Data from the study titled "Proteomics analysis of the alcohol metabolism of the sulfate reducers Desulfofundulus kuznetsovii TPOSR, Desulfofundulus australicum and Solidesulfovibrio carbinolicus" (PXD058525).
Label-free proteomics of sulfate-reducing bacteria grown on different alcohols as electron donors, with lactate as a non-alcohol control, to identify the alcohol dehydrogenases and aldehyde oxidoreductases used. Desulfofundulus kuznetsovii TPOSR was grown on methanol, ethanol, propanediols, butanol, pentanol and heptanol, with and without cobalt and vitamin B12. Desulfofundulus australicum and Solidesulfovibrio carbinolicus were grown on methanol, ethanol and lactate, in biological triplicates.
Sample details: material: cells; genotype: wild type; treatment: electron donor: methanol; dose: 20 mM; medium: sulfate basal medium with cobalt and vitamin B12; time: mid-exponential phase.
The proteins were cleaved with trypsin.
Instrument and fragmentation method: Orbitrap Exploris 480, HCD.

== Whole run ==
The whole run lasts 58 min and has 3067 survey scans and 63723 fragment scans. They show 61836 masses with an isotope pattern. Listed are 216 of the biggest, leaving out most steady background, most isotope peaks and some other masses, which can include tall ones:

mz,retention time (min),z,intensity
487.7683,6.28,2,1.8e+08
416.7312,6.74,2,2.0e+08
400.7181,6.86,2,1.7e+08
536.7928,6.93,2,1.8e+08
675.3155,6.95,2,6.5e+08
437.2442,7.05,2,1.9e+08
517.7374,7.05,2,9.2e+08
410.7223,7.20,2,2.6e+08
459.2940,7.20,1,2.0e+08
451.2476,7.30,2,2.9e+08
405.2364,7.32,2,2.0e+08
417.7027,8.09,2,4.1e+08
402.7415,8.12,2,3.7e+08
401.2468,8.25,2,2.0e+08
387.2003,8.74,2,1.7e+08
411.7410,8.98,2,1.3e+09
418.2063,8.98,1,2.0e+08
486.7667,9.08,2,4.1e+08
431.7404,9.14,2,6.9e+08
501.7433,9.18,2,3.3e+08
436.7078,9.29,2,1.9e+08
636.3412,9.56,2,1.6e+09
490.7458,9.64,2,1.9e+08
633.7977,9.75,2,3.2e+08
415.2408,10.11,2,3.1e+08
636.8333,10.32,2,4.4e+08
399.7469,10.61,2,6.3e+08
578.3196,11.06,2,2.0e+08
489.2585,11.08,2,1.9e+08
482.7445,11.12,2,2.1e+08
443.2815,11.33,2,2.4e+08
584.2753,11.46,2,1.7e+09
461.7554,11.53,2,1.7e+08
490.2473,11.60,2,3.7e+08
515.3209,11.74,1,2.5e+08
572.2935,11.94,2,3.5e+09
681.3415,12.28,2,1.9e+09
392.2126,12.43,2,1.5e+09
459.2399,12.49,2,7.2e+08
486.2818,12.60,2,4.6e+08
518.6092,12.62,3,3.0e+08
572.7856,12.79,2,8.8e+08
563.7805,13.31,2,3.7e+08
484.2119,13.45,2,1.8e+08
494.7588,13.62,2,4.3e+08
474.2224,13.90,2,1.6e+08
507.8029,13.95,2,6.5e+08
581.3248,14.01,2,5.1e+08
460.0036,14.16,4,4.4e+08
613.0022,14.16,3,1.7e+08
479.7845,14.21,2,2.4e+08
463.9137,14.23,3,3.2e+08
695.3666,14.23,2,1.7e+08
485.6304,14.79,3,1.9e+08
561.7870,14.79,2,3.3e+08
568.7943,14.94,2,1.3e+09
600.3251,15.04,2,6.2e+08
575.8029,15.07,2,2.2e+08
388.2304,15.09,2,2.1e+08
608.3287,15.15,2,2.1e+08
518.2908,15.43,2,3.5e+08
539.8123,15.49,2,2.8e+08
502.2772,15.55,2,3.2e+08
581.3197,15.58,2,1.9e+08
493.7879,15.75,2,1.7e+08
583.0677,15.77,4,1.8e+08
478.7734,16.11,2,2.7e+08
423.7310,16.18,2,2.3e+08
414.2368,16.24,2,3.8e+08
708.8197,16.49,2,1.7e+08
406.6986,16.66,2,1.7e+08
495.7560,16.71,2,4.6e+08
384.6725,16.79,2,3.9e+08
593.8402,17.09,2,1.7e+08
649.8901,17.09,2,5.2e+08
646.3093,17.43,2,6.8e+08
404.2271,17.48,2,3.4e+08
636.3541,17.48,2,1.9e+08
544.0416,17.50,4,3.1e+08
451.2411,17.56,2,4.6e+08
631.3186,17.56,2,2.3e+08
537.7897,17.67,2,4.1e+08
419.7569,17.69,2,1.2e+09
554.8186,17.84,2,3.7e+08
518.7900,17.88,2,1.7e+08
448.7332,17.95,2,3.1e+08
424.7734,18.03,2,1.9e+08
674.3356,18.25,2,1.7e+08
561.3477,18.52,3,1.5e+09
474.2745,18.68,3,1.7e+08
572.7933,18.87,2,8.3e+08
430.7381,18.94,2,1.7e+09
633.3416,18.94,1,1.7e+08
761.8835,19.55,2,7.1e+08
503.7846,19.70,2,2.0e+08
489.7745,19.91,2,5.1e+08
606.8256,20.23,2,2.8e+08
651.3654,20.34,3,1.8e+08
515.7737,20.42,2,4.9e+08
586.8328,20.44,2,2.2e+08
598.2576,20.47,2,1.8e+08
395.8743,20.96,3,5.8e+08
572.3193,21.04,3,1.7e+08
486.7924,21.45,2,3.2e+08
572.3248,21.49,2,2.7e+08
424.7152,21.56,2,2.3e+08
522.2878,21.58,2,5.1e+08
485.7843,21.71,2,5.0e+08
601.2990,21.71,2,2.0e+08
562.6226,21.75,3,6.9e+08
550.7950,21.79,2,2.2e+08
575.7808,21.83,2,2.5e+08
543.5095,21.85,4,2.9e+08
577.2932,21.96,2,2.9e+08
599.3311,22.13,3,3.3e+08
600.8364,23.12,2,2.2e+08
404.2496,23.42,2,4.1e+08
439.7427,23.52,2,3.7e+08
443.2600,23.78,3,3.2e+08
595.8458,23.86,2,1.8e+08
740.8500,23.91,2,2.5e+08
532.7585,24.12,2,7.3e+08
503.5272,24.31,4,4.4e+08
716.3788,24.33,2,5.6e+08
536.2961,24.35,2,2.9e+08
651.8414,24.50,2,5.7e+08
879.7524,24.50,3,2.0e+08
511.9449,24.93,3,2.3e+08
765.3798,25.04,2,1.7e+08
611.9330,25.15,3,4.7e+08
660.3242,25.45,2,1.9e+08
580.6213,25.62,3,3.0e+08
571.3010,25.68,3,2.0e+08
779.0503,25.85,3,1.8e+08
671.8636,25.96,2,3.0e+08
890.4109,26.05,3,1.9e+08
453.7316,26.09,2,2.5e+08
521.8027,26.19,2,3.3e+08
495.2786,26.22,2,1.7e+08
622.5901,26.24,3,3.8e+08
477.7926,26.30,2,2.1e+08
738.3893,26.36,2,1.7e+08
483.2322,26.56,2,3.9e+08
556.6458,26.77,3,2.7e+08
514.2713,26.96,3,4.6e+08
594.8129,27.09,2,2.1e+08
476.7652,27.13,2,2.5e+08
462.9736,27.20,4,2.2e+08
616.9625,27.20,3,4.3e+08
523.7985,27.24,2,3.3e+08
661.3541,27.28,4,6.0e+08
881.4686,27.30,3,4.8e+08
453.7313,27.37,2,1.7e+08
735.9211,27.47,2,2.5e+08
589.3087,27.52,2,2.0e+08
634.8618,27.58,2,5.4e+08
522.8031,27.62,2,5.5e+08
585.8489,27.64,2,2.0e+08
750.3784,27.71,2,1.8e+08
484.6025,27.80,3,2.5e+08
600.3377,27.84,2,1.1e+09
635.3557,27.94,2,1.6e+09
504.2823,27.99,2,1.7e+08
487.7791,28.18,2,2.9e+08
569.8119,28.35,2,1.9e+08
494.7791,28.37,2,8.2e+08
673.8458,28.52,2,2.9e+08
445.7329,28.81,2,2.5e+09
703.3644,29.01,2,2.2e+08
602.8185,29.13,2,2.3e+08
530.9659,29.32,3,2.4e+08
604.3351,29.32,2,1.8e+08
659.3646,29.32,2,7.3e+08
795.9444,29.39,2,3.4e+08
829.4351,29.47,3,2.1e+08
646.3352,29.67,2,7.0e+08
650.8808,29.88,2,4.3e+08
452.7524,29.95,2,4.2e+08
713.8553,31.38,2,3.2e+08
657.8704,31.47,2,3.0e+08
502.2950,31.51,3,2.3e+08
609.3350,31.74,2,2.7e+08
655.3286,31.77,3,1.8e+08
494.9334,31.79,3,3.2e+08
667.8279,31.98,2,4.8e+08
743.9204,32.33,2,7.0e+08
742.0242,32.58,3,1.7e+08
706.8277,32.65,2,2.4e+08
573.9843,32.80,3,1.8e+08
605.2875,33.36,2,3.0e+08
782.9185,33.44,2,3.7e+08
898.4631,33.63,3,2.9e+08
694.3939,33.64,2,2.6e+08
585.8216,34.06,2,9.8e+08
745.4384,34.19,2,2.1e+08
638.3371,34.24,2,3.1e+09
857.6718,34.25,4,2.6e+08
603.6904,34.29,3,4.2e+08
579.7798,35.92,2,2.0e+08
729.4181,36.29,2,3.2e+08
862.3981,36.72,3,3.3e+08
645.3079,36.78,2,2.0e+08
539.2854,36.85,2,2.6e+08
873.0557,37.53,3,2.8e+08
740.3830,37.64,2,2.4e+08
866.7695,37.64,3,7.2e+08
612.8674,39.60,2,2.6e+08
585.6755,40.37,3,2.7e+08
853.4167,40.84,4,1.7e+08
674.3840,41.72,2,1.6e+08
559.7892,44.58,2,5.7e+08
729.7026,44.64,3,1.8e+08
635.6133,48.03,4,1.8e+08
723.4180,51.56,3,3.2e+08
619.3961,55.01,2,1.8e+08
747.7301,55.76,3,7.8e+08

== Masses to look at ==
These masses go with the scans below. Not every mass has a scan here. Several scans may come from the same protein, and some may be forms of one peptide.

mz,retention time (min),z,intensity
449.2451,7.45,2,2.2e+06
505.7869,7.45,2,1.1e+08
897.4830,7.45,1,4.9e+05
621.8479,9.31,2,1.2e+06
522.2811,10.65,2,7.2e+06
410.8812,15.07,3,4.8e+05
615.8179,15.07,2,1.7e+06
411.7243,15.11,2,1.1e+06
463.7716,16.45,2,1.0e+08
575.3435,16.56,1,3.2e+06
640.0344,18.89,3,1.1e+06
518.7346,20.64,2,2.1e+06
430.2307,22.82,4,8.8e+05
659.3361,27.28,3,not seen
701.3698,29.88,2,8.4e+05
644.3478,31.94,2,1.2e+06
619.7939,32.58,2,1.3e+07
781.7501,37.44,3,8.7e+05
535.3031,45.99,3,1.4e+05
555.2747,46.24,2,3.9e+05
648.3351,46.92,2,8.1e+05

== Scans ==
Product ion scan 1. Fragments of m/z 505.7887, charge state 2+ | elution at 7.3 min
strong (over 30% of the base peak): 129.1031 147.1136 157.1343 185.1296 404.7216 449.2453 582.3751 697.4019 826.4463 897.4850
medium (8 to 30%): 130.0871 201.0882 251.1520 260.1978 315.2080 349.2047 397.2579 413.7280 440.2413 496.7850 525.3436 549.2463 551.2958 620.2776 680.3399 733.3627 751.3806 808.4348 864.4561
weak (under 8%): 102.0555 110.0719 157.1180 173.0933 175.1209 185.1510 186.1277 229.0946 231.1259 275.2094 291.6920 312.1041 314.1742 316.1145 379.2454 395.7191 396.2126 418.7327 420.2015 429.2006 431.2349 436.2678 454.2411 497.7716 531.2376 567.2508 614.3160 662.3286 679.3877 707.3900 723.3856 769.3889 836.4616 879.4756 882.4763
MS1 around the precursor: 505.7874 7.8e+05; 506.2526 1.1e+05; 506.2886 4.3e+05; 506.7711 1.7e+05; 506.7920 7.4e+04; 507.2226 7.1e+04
Sequence: LAEDGKHLK
Reliability: 99%
Annotation: E immonium (102.0555); H immonium (110.0719); y1-H2O (129.1031); y1-NH3 (130.0871); y1 (147.1136); a2 (157.1343); internal AE-CO (173.0933); b2 (185.1296); internal AE (201.0882); internal HL (251.1520); y2 (260.1978); y5(2+) (291.6920); b3 (314.1742); internal AED (316.1145); y6(2+) (349.2047); y3-H2O (379.2454); y3 (397.2579); y7-H2O(2+) (404.7216); y7(2+) (413.7280); b4 (429.2006); internal GKHL (436.2678); y8-H2O(2+) (440.2413); y8(2+) (449.2453); prec-H2O(2+) (496.7850); y5 (582.3751); b6 (614.3160); y6-H2O (679.3877); y6 (697.4019); a7 (723.3856); b7-H2O (733.3627); b7 (751.3806); y7-H2O (808.4348); y7 (826.4463); a8 (836.4616); b8 (864.4561); y8-H2O (879.4756); y8 (897.4850)

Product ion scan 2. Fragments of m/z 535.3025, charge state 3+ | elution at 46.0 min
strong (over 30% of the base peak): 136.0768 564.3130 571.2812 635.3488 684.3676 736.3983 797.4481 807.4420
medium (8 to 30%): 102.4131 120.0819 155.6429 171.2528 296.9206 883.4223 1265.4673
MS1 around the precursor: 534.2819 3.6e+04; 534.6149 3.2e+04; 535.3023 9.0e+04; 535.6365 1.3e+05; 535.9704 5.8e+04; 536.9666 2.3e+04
Sequence: RDDIALLATAFLER
Reliability: 90%
Annotation: F immonium (120.0819); y4 (564.3130); b5 (571.2812); y5 (635.3488); b6 (684.3676); y6 (736.3983); b7 (797.4481); y7 (807.4420)

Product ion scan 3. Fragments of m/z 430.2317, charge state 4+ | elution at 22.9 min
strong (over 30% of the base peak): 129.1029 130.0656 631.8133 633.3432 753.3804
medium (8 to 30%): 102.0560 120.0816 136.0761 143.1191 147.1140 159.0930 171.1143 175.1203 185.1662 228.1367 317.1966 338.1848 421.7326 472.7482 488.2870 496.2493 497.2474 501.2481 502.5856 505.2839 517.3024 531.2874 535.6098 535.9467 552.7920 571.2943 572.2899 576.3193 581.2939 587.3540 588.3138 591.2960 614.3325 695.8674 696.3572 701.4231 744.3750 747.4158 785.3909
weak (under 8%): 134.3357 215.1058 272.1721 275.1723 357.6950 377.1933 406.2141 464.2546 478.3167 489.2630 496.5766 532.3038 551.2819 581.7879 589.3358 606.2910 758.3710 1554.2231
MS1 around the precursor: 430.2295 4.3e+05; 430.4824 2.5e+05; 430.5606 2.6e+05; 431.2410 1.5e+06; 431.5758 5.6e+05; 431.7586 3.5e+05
Sequence: IVDKTFREDLYYR
Reliability: 99%
Annotation: E immonium (102.0560); F immonium (120.0816); Y immonium (136.0761); y1 (175.1203); a2 (185.1662); y2 (338.1848); y11(4+) (377.1933); y3 (501.2481); y11(3+) (502.5856); y12(3+) (535.6098); y12(3+) isotope (535.9467); b9(2+) (552.7920); y8-H2O(2+) (572.2899); y8(2+) (581.2939); y4 (614.3325); y9(2+) (631.8133); y10(2+) (695.8674); y11-H2O(2+) (744.3750); y11(2+) (753.3804)
Likely interfering peptide: GGLGAVMGAK, charge 2, m/z 430.74; its peaks: y1 (147.1140); b3 (228.1367); y3 (275.1723); y4 (406.2141); y5 (505.2839); y6 (576.3193); y7 (633.3432)

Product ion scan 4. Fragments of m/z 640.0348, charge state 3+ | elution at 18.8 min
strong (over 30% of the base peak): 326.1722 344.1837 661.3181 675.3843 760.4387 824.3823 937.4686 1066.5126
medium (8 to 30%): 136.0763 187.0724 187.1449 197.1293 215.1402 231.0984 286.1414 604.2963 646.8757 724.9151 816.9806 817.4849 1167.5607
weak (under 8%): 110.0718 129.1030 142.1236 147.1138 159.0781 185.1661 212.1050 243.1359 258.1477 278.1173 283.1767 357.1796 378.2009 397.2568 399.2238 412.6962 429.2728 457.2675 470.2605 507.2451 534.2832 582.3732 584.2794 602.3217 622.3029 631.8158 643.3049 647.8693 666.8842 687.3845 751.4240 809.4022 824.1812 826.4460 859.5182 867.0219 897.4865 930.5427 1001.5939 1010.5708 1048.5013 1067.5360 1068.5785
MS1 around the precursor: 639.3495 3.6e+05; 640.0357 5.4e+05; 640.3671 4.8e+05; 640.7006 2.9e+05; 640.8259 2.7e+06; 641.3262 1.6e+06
Relative to scan 1, this peptide measures about 907.52 Da heavier. Shared peaks include that scan's y1, y3, y5, y7 and y8.
Sequence: GEVIAVGPGKLAEDGKHLK
Reliability: 99%
Annotation: H immonium (110.0718); y1-H2O (129.1030); y1 (147.1138); a2 (159.0781); b2 (187.0724); internal GPG (212.1050); a3 (258.1477); y5-NH3(2+) (283.1767); b3 (286.1414); y3 (397.2568); b4 (399.2238); b5 (470.2605); y5 (582.3732); y12(2+) (646.8757); y13(2+) (675.3843); y14(2+) (724.9151); y15-H2O(2+) (751.4240); y15(2+) (760.4387); y16(2+) (816.9806); y16(2+) isotope (817.4849); y7 (826.4460); y8 (897.4865); y9 (1010.5708)
Likely interfering peptide: ITEIYGPESSGK, charge 2, m/z 640.82; its peaks: b2 (215.1402); b3 (344.1837); y4 (378.2009); b4 (457.2675); y5 (507.2451); y6 (604.2963); y7 (661.3181); y8 (824.3823); y9 (937.4686); y10 (1066.5126); y11 (1167.5607)

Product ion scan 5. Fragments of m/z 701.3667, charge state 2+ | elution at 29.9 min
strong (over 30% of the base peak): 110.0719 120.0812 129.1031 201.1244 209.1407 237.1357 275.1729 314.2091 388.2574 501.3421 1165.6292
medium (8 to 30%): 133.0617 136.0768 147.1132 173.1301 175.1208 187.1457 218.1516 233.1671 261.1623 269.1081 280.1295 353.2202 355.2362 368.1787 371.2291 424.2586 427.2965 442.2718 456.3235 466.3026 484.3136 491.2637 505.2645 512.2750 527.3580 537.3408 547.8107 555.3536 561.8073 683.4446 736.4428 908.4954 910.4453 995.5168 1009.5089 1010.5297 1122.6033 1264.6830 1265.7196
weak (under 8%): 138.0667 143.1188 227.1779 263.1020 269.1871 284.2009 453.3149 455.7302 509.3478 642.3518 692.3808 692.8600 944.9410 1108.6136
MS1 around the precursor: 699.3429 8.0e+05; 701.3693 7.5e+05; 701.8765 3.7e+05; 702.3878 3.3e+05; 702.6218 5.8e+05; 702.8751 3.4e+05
Sequence: MHVEKGDLVLFN
Reliability: 70%
Annotation: H immonium (110.0719); F immonium (120.0812); y1 (133.0617); y2-NH3 (263.1020); b2 (269.1081); y2 (280.1295); b3 (368.1787); b8(2+) (455.7302); b9(2+) (505.2645); b10(2+) (561.8073); prec-NH3(2+) (692.8600); b8 (910.4453); b9 (1009.5089); b10 (1122.6033)

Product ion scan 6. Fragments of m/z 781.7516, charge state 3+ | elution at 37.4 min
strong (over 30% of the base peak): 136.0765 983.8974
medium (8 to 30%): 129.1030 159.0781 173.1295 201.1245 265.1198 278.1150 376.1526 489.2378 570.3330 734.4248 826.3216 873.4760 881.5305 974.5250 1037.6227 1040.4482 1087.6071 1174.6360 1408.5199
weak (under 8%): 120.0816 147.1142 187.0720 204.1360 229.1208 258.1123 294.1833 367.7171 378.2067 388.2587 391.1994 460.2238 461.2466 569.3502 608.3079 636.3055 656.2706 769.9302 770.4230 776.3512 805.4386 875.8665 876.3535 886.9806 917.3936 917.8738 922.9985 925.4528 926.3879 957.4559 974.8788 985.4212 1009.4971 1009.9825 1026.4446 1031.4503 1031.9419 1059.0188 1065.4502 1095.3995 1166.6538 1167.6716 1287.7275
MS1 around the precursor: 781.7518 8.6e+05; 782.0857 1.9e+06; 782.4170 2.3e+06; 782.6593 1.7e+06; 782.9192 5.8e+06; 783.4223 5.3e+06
Sequence: SLLDAAYASGDLEGVALQAHTIK
Reliability: 90%
Annotation: y1-H2O (129.1030); Y immonium (136.0765); y1 (147.1142); a2 (173.1295); b2 (201.1245); internal DAA (258.1123); y5 (569.3502); y15(2+) (769.9302); y16(2+) (805.4386); y8 (881.5305); y17(2+) (886.9806); y10 (1037.6227); y11 (1166.6538)

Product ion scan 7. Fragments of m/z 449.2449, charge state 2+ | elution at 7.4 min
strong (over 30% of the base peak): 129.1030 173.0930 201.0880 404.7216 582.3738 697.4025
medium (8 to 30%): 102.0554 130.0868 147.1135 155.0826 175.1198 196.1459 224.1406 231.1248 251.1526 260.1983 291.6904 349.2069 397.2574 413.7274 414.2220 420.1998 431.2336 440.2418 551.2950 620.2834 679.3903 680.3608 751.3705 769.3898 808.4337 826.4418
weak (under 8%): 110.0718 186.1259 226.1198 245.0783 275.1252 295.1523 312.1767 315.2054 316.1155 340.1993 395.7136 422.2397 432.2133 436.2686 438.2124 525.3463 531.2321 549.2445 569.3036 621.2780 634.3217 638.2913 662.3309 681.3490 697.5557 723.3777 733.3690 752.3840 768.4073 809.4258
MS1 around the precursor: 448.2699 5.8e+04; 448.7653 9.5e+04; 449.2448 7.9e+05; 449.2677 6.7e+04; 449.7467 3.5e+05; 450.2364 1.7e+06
Compared with scan 1, this peptide measures about 113.09 Da lighter. The two peak together, so the shorter may have broken off the longer in the ion source. Shared peaks include that scan's y2, y3, y5, y5(2+), y6, y6(2+), y7 and y7(2+). Shifted by that mass: that scan's b3 to 201.0880 (b2 here), b4 to 316.1155 (b3 here), b7 to 638.2913 (b6 here), b8 to 751.3705 (b7 here).
Sequence: AEDGKHLK
Reliability: 99%
Annotation: E immonium (102.0554); H immonium (110.0718); y1-H2O (129.1030); y1-NH3 (130.0868); y1 (147.1135); a2 (173.0930); internal GK (186.1259); b2 (201.0880); internal ED (245.0783); internal HL (251.1526); y2 (260.1983); y5(2+) (291.6904); b3 (316.1155); y6-H2O(2+) (340.1993); y6(2+) (349.2069); y3 (397.2574); y7-H2O(2+) (404.7216); y7(2+) (413.7274); internal GKHL (436.2686); internal DGKH (438.2124); prec-H2O(2+) (440.2418); y5 (582.3738); b6-H2O (620.2834); b6 (638.2913); y6-H2O (679.3903); y6 (697.4025); a7 (723.3777); b7-H2O (733.3690); b7 (751.3705); y7-H2O (808.4337); y7-NH3 (809.4258); y7 (826.4418)

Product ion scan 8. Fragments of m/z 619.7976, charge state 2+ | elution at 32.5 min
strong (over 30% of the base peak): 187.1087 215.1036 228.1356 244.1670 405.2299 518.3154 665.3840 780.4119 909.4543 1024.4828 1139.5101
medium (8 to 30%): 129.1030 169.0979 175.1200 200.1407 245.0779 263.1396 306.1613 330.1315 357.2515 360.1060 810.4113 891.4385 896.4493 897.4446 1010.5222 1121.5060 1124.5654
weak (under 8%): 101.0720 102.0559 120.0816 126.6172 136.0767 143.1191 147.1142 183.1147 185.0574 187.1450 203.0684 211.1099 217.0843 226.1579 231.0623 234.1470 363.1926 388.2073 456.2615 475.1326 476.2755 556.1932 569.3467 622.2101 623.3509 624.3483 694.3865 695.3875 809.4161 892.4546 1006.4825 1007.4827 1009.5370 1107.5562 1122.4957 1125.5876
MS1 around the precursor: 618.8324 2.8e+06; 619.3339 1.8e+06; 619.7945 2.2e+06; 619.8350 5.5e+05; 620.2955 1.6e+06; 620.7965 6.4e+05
Sequence: VDDEDFLVMR
Reliability: 99%
Annotation: E immonium (102.0559); F immonium (120.0816); y1 (175.1200); a2 (187.1087); internal DD-CO (203.0684); b2 (215.1036); internal DE-CO (217.0843); internal DD (231.0623); internal DE (245.0779); y2 (306.1613); b3 (330.1315); internal DDE (360.1060); y3-NH3 (388.2073); y3 (405.2299); internal DDED (475.1326); y4 (518.3154); b5-H2O (556.1932); y5 (665.3840); y6 (780.4119); y7-H2O (891.4385); y7 (909.4543); y8 (1024.4828); y9-H2O (1121.5060); y9 (1139.5101)

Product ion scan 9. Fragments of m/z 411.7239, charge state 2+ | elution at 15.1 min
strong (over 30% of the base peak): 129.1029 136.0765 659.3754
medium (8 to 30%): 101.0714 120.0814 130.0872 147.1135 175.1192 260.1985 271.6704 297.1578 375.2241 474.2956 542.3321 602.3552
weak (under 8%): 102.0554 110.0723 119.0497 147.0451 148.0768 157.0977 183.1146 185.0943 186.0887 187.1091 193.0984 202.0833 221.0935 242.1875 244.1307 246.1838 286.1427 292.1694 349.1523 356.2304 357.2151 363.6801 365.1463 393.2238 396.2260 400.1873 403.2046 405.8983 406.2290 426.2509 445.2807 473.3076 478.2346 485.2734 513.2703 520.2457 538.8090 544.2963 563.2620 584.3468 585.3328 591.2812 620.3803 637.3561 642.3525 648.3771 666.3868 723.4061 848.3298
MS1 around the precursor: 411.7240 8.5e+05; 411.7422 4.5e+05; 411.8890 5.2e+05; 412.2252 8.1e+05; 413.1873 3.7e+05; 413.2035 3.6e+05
Sequence: YGQVDIK
Reliability: 85%
Could also be: YGQVDLK (confidence 15%)
The I/L forms fit the peaks equally well.
Annotation (first sequence): Q immonium (101.0714); y1-H2O (129.1029); y1-NH3 (130.0872); Y immonium (136.0765); y1 (147.1135); internal GQ (186.0887); a2 (193.0984); b2 (221.0935); y2-H2O (242.1875); y2 (260.1985); b3 (349.1523); y3-H2O (357.2151); y3 (375.2241); internal GQVD (400.1873); y4 (474.2956); y5-H2O (584.3468); y5-NH3 (585.3328); y5 (602.3552); y6-NH3 (642.3525); y6 (659.3754)
Likely interfering peptide: KDEFATPAQVK, charge 3, m/z 411.89; its peaks: b2 (244.1307); y2 (246.1838); y4 (445.2807); b4 (520.2457); y5 (542.3321); b5 (591.2812)

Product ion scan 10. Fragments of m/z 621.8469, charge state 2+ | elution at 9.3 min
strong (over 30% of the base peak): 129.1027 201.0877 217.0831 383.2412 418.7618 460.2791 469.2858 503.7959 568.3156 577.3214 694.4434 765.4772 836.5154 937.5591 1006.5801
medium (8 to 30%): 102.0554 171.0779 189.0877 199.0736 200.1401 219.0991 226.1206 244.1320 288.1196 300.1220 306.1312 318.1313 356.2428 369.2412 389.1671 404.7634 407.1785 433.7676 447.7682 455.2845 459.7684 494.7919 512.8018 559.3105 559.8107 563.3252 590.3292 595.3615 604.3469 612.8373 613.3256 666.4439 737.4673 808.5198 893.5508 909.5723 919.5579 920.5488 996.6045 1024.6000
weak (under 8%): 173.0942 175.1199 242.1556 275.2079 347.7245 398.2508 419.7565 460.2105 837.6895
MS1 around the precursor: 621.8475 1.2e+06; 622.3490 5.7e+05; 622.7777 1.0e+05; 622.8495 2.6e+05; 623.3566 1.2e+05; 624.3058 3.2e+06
Sequence: AKRPAAVAATSEA
Reliability: 99%
Annotation: E immonium (102.0554); internal TS-H2O (171.0779); internal AT (173.0942); internal TS (189.0877); internal SE-H2O (199.0736); b2 (200.1401); y2-H2O (201.0877); internal SE (217.0831); y2 (219.0991); internal AAT-H2O (226.1206); internal AAT (244.1320); y3-H2O (288.1196); internal TSE-H2O (300.1220); y3 (306.1312); internal TSE (318.1313); b7(2+) (347.7245); b3 (356.2428); b8(2+) (383.2412); y4-H2O (389.1671); y4 (407.1785); b9(2+) (418.7618); y5-H2O (460.2105); b10-H2O(2+) (460.2791); b10(2+) (469.2858); b11-H2O(2+) (503.7959); b11(2+) (512.8018); b12-H2O(2+) (568.3156); b12(2+) (577.3214); prec-H2O(2+) (612.8373); prec-NH3(2+) (613.3256); a7 (666.4439); b7 (694.4434); b8 (765.4772); a9 (808.5198); b9 (836.5154); a10 (909.5723); b10-H2O (919.5579); b10-NH3 (920.5488); b10 (937.5591); a11 (996.6045); b11-H2O (1006.5801); b11 (1024.6000)

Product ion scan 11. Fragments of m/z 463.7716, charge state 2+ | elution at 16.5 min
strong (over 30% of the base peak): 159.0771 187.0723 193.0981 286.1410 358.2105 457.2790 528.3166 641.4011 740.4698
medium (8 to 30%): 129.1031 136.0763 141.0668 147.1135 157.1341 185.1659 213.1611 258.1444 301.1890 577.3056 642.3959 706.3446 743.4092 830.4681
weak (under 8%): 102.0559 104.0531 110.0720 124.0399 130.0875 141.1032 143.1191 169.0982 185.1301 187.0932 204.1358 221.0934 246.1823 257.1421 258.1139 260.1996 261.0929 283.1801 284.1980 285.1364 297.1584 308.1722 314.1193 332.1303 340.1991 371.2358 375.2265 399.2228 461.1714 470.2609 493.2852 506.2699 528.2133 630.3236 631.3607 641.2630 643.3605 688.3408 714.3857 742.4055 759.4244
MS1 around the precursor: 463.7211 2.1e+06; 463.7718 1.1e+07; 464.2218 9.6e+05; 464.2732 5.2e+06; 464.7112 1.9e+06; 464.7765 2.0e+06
Against scan 4, the neutral mass is about 991.55 Da lighter. Shared peaks include that scan's b2, b3, b4, b5 and y1.
Sequence: GEVIAVGPGK
Reliability: 99%
Annotation: E immonium (102.0559); y1-H2O (129.1031); y1-NH3 (130.0875); y1 (147.1135); internal IA-CO (157.1341); a2 (159.0771); internal IA (185.1301); internal VI-CO (185.1659); b2 (187.0723); y2 (204.1358); internal VI (213.1611); a3 (258.1444); y3-H2O (283.1801); internal VIA (284.1980); b3 (286.1410); y3 (301.1890); y4-H2O (340.1991); y4 (358.2105); b4 (399.2228); y5 (457.2790); b5 (470.2609); y6 (528.3166); y7 (641.4011); y8 (740.4698)
Likely interfering peptide: GYEAMEVK, charge 2, m/z 463.72; its peaks: b2 (221.0934); y2 (246.1823); y3 (375.2265); y4 (506.2699); y5 (577.3056); y6 (706.3446)

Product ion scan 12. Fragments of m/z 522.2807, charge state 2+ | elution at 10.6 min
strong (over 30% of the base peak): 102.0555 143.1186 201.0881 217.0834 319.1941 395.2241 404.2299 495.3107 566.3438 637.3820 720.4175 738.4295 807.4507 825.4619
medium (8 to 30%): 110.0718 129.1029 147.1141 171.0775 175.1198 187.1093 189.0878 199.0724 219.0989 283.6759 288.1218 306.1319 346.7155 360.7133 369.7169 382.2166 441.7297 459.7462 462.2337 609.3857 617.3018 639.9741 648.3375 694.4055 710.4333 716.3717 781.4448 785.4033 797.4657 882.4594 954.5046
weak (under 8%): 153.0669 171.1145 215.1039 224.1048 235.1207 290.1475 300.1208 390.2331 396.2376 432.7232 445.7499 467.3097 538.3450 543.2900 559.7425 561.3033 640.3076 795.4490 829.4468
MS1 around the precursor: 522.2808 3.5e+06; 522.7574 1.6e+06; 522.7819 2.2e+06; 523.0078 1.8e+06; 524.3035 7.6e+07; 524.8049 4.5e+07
Against scan 10, this peptide measures about 199.13 Da lighter. Recurring here: scan 10's y2 and y3. Shifted by that mass, divided by the ion's charge: that scan's b7 to 495.3107 (b5 here), b8 to 566.3438 (b6 here), b8(2+) to 283.6759 (b6(2+) here), b9 to 637.3820 (b7 here), b9(2+) to 319.1941 (b7(2+) here).
Sequence: RPAAVAATSEA
Reliability: 99%
Annotation: E immonium (102.0555); internal AV-CO (143.1186); internal TS-H2O (171.0775); internal AV (171.1145); internal TS (189.0878); internal SE-H2O (199.0724); y2-H2O (201.0881); internal SE (217.0834); y2 (219.0989); b6(2+) (283.6759); y3-H2O (288.1218); y3 (306.1319); b7(2+) (319.1941); b8-H2O(2+) (360.7133); b8(2+) (369.7169); b4 (396.2376); b9-H2O(2+) (404.2299); a5 (467.3097); b5 (495.3107); a6 (538.3450); b6 (566.3438); a7 (609.3857); b7 (637.3820); a8 (710.4333); b8-H2O (720.4175); b8 (738.4295); a9 (797.4657); b9-H2O (807.4507); b9 (825.4619); b10 (954.5046)

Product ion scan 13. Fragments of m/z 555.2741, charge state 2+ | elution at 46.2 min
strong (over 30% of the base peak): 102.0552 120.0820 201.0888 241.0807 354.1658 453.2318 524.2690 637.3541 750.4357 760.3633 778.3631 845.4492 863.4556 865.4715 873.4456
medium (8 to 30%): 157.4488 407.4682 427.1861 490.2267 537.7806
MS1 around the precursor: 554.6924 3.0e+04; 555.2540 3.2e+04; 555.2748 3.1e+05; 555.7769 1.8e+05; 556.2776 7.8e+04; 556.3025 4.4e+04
Sequence: EDDILAVIEA plus a sodium ion in place of a proton (+21.982 Da), site not determined
Reliability: 90%
Annotation: a1 (102.0552); y2 (241.0807); y3 (354.1658); y4 (453.2318); y5 (524.2690); y6 (637.3541); y7 (750.4357); y8 (865.4715)

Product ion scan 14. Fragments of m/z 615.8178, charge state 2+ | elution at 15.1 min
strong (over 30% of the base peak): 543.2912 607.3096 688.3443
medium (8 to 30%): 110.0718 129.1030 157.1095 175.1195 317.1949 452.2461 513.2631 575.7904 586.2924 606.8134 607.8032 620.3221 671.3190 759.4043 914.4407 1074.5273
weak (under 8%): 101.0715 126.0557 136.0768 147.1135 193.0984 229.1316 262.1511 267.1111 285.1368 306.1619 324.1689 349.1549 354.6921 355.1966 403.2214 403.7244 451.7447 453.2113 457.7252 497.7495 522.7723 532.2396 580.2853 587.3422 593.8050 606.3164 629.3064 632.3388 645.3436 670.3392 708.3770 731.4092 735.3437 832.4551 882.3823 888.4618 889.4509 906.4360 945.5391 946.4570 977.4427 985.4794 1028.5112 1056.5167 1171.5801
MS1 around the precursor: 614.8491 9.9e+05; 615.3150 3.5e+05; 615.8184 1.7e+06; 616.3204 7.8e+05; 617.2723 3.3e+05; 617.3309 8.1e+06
Sequence: RPATFDPEAAR
Reliability: 99%
Annotation: y1-H2O (157.1095); y1 (175.1195); y2-NH3 (229.1316); y3 (317.1949); b8(2+) (457.7252); internal PATFD (532.2396); y5 (543.2912); prec-H2O(2+) (606.8134); prec-NH3(2+) (607.3096); b6-H2O (670.3392); b6-NH3 (671.3190); b6 (688.3443); y8 (906.4360); b8 (914.4407); b9 (985.4794); b10 (1056.5167); y10 (1074.5273)

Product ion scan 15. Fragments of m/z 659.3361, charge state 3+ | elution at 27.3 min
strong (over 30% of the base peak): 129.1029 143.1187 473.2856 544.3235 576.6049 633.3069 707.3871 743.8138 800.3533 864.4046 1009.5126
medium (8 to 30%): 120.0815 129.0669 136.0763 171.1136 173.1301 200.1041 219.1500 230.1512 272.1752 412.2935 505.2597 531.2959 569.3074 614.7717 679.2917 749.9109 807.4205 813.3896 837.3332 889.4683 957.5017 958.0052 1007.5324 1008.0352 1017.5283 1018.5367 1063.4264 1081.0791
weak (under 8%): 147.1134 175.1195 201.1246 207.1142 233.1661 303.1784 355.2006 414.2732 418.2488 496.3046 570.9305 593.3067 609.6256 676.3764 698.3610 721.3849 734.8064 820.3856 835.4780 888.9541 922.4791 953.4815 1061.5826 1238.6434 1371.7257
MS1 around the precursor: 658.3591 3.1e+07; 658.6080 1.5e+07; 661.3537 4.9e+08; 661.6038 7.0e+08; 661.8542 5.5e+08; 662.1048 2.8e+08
Sequence: AGAYDFLTKPVDSDHLAR
Reliability: 99%
Annotation: F immonium (120.0815); b2 (129.0669); Y immonium (136.0763); y1 (175.1195); b3 (200.1041); y4 (496.3046); y9(2+) (505.2597); y10(2+) (569.3074); y12(2+) (676.3764); y6 (698.3610); y13(2+) (749.9109); y14(2+) (807.4205); y7 (813.3896); y15(2+) (888.9541); y9 (1009.5126); y11 (1238.6434)

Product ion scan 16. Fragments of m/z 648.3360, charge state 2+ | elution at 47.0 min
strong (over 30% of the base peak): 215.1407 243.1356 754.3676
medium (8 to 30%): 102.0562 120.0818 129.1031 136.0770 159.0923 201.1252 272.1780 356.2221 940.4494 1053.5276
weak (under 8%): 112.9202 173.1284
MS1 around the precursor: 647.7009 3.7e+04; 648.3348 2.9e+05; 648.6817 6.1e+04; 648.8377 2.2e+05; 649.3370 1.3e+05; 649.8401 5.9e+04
Sequence: IELWPMMTFK
Reliability: 90%
Annotation: E immonium (102.0562); F immonium (120.0818); y1-H2O (129.1031); W immonium (159.0923); a2 (215.1407); b2 (243.1356); b3 (356.2221); y6 (754.3676); y7 (940.4494); y8 (1053.5276)

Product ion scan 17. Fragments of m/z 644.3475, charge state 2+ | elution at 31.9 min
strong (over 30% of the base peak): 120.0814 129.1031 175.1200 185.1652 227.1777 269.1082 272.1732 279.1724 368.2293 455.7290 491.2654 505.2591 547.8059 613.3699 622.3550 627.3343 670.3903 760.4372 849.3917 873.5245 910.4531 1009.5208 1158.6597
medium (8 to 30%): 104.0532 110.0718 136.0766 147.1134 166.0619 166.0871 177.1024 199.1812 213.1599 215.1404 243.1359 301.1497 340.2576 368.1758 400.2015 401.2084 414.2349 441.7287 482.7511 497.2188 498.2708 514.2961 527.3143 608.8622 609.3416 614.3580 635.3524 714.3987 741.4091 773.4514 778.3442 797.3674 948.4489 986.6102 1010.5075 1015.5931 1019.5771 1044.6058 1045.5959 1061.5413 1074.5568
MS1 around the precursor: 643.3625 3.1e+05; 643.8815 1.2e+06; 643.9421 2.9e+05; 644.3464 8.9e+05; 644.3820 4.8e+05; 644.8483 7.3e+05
Sequence: MHVEKGDLVLF
Reliability: 99%
Annotation: M immonium (104.0532); H immonium (110.0718); F immonium (120.0814); y1 (166.0871); b2 (269.1082); y2 (279.1724); internal KGD (301.1497); b3 (368.1758); internal VEKG (414.2349); b8(2+) (455.7290); b4 (497.2188); b9(2+) (505.2591); y7-H2O (773.4514); b7 (797.3674); b8 (910.4531); b9 (1009.5208); y9 (1019.5771)

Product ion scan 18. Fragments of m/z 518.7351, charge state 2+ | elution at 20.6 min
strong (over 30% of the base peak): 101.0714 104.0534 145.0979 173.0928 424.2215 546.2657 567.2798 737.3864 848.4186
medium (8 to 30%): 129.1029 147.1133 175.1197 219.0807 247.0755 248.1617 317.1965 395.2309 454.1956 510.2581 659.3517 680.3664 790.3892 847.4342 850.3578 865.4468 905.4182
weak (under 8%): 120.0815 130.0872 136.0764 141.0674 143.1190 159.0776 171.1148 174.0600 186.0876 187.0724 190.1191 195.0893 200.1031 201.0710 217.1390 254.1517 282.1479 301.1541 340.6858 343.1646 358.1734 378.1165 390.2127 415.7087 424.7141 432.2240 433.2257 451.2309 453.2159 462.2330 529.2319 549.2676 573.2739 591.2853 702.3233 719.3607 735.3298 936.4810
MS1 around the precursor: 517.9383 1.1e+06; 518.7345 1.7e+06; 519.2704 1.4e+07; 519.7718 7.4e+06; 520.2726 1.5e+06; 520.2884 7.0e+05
Sequence: MDMLNDAAR
Reliability: 99%
Annotation: M immonium (104.0534); y1 (175.1197); a2 (219.0807); b2 (247.0755); y3 (317.1965); internal LND (343.1646); b3 (378.1165); y4 (432.2240); y8(2+) (453.2159); y5-NH3 (529.2319); y5 (546.2657); y6 (659.3517); y7 (790.3892); y8 (905.4182)
Likely interfering peptide: TAQGLGDFTK, charge 2, m/z 519.27; its peaks: y1 (147.1133); b2 (173.0928); y2 (248.1617); b3 (301.1541); b4 (358.1734); y3 (395.2309); y4 (510.2581); y5 (567.2798); y6 (680.3664); y7 (737.3864); y8 (865.4468); y9 (936.4810)

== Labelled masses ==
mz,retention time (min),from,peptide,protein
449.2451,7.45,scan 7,AEDGKHLK,groES
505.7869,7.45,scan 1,LAEDGKHLK,groES
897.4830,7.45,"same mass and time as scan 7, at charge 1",AEDGKHLK,groES
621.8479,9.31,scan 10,AKRPAAVAATSEA,Probable membrane transporter protein (A0A4P6HPG0)
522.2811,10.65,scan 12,RPAAVAATSEA,Probable membrane transporter protein (A0A4P6HPG0)
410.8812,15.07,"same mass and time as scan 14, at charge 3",RPATFDPEAAR,Histidine kinase (A0A4P6HR51)
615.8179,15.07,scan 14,RPATFDPEAAR,Histidine kinase (A0A4P6HR51)
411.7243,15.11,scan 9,YGQVDIK,Probable membrane transporter protein (A0A4P6HPG0)
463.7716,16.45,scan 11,GEVIAVGPGK,groES
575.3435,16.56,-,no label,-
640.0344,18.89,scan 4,GEVIAVGPGKLAEDGKHLK,groES
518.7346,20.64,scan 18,MDMLNDAAR,Probable membrane transporter protein (A0A4P6HPG0)
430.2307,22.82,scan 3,IVDKTFREDLYYR,Sigma-54-dependent Fis family transcriptional regulator (A0A4P6HHU0)
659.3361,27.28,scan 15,AGAYDFLTKPVDSDHLAR,Sigma-54-dependent Fis family transcriptional regulator (A0A4P6HHU0)
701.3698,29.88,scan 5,MHVEKGDLVLFN (uncertain),"groES, if the peptide is right"
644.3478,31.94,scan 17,MHVEKGDLVLF,groES
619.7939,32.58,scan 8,VDDEDFLVMR,groES
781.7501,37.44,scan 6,SLLDAAYASGDLEGVALQAHTIK,Histidine kinase (A0A4P6HR51)
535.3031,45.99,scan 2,RDDIALLATAFLER,Sigma-54-dependent Fis family transcriptional regulator (A0A4P6HHU0)
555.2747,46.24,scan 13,EDDILAVIEA + a sodium ion in place of a proton (+21.982 Da) (site open),groES
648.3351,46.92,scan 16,IELWPMMTFK,Probable membrane transporter protein (A0A4P6HPG0)

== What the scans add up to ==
- Scans 1, 4, 7, 8, 11, 13 and 17: 7 peptides of Co-chaperonin GroES (groES, A0A4P6HPJ2, Solidesulfovibrio carbinolicus). These scans cover residues 38-67 and 77-96 of its 96 residues. Scan 5 may belong here too.
- Scans 2, 3 and 15: 3 peptides of Sigma-54-dependent Fis family transcriptional regulator (C3Y92_05325, A0A4P6HHU0, Solidesulfovibrio carbinolicus). These scans cover residues 99-116, 295-307 and 322-335 of its 469 residues.
- Scans 6 and 14: 2 peptides of Histidine kinase (C3Y92_11090, A0A4P6HR51, Solidesulfovibrio carbinolicus). These scans cover residues 17-27 and 53-75 of its 126 residues.
- Scans 9, 10, 12, 16 and 18: 5 peptides of Probable membrane transporter protein (C3Y92_15590, A0A4P6HPG0, Solidesulfovibrio carbinolicus). These scans cover residues 1-9, 79-85, 162-171 and 339-351 of its 351 residues.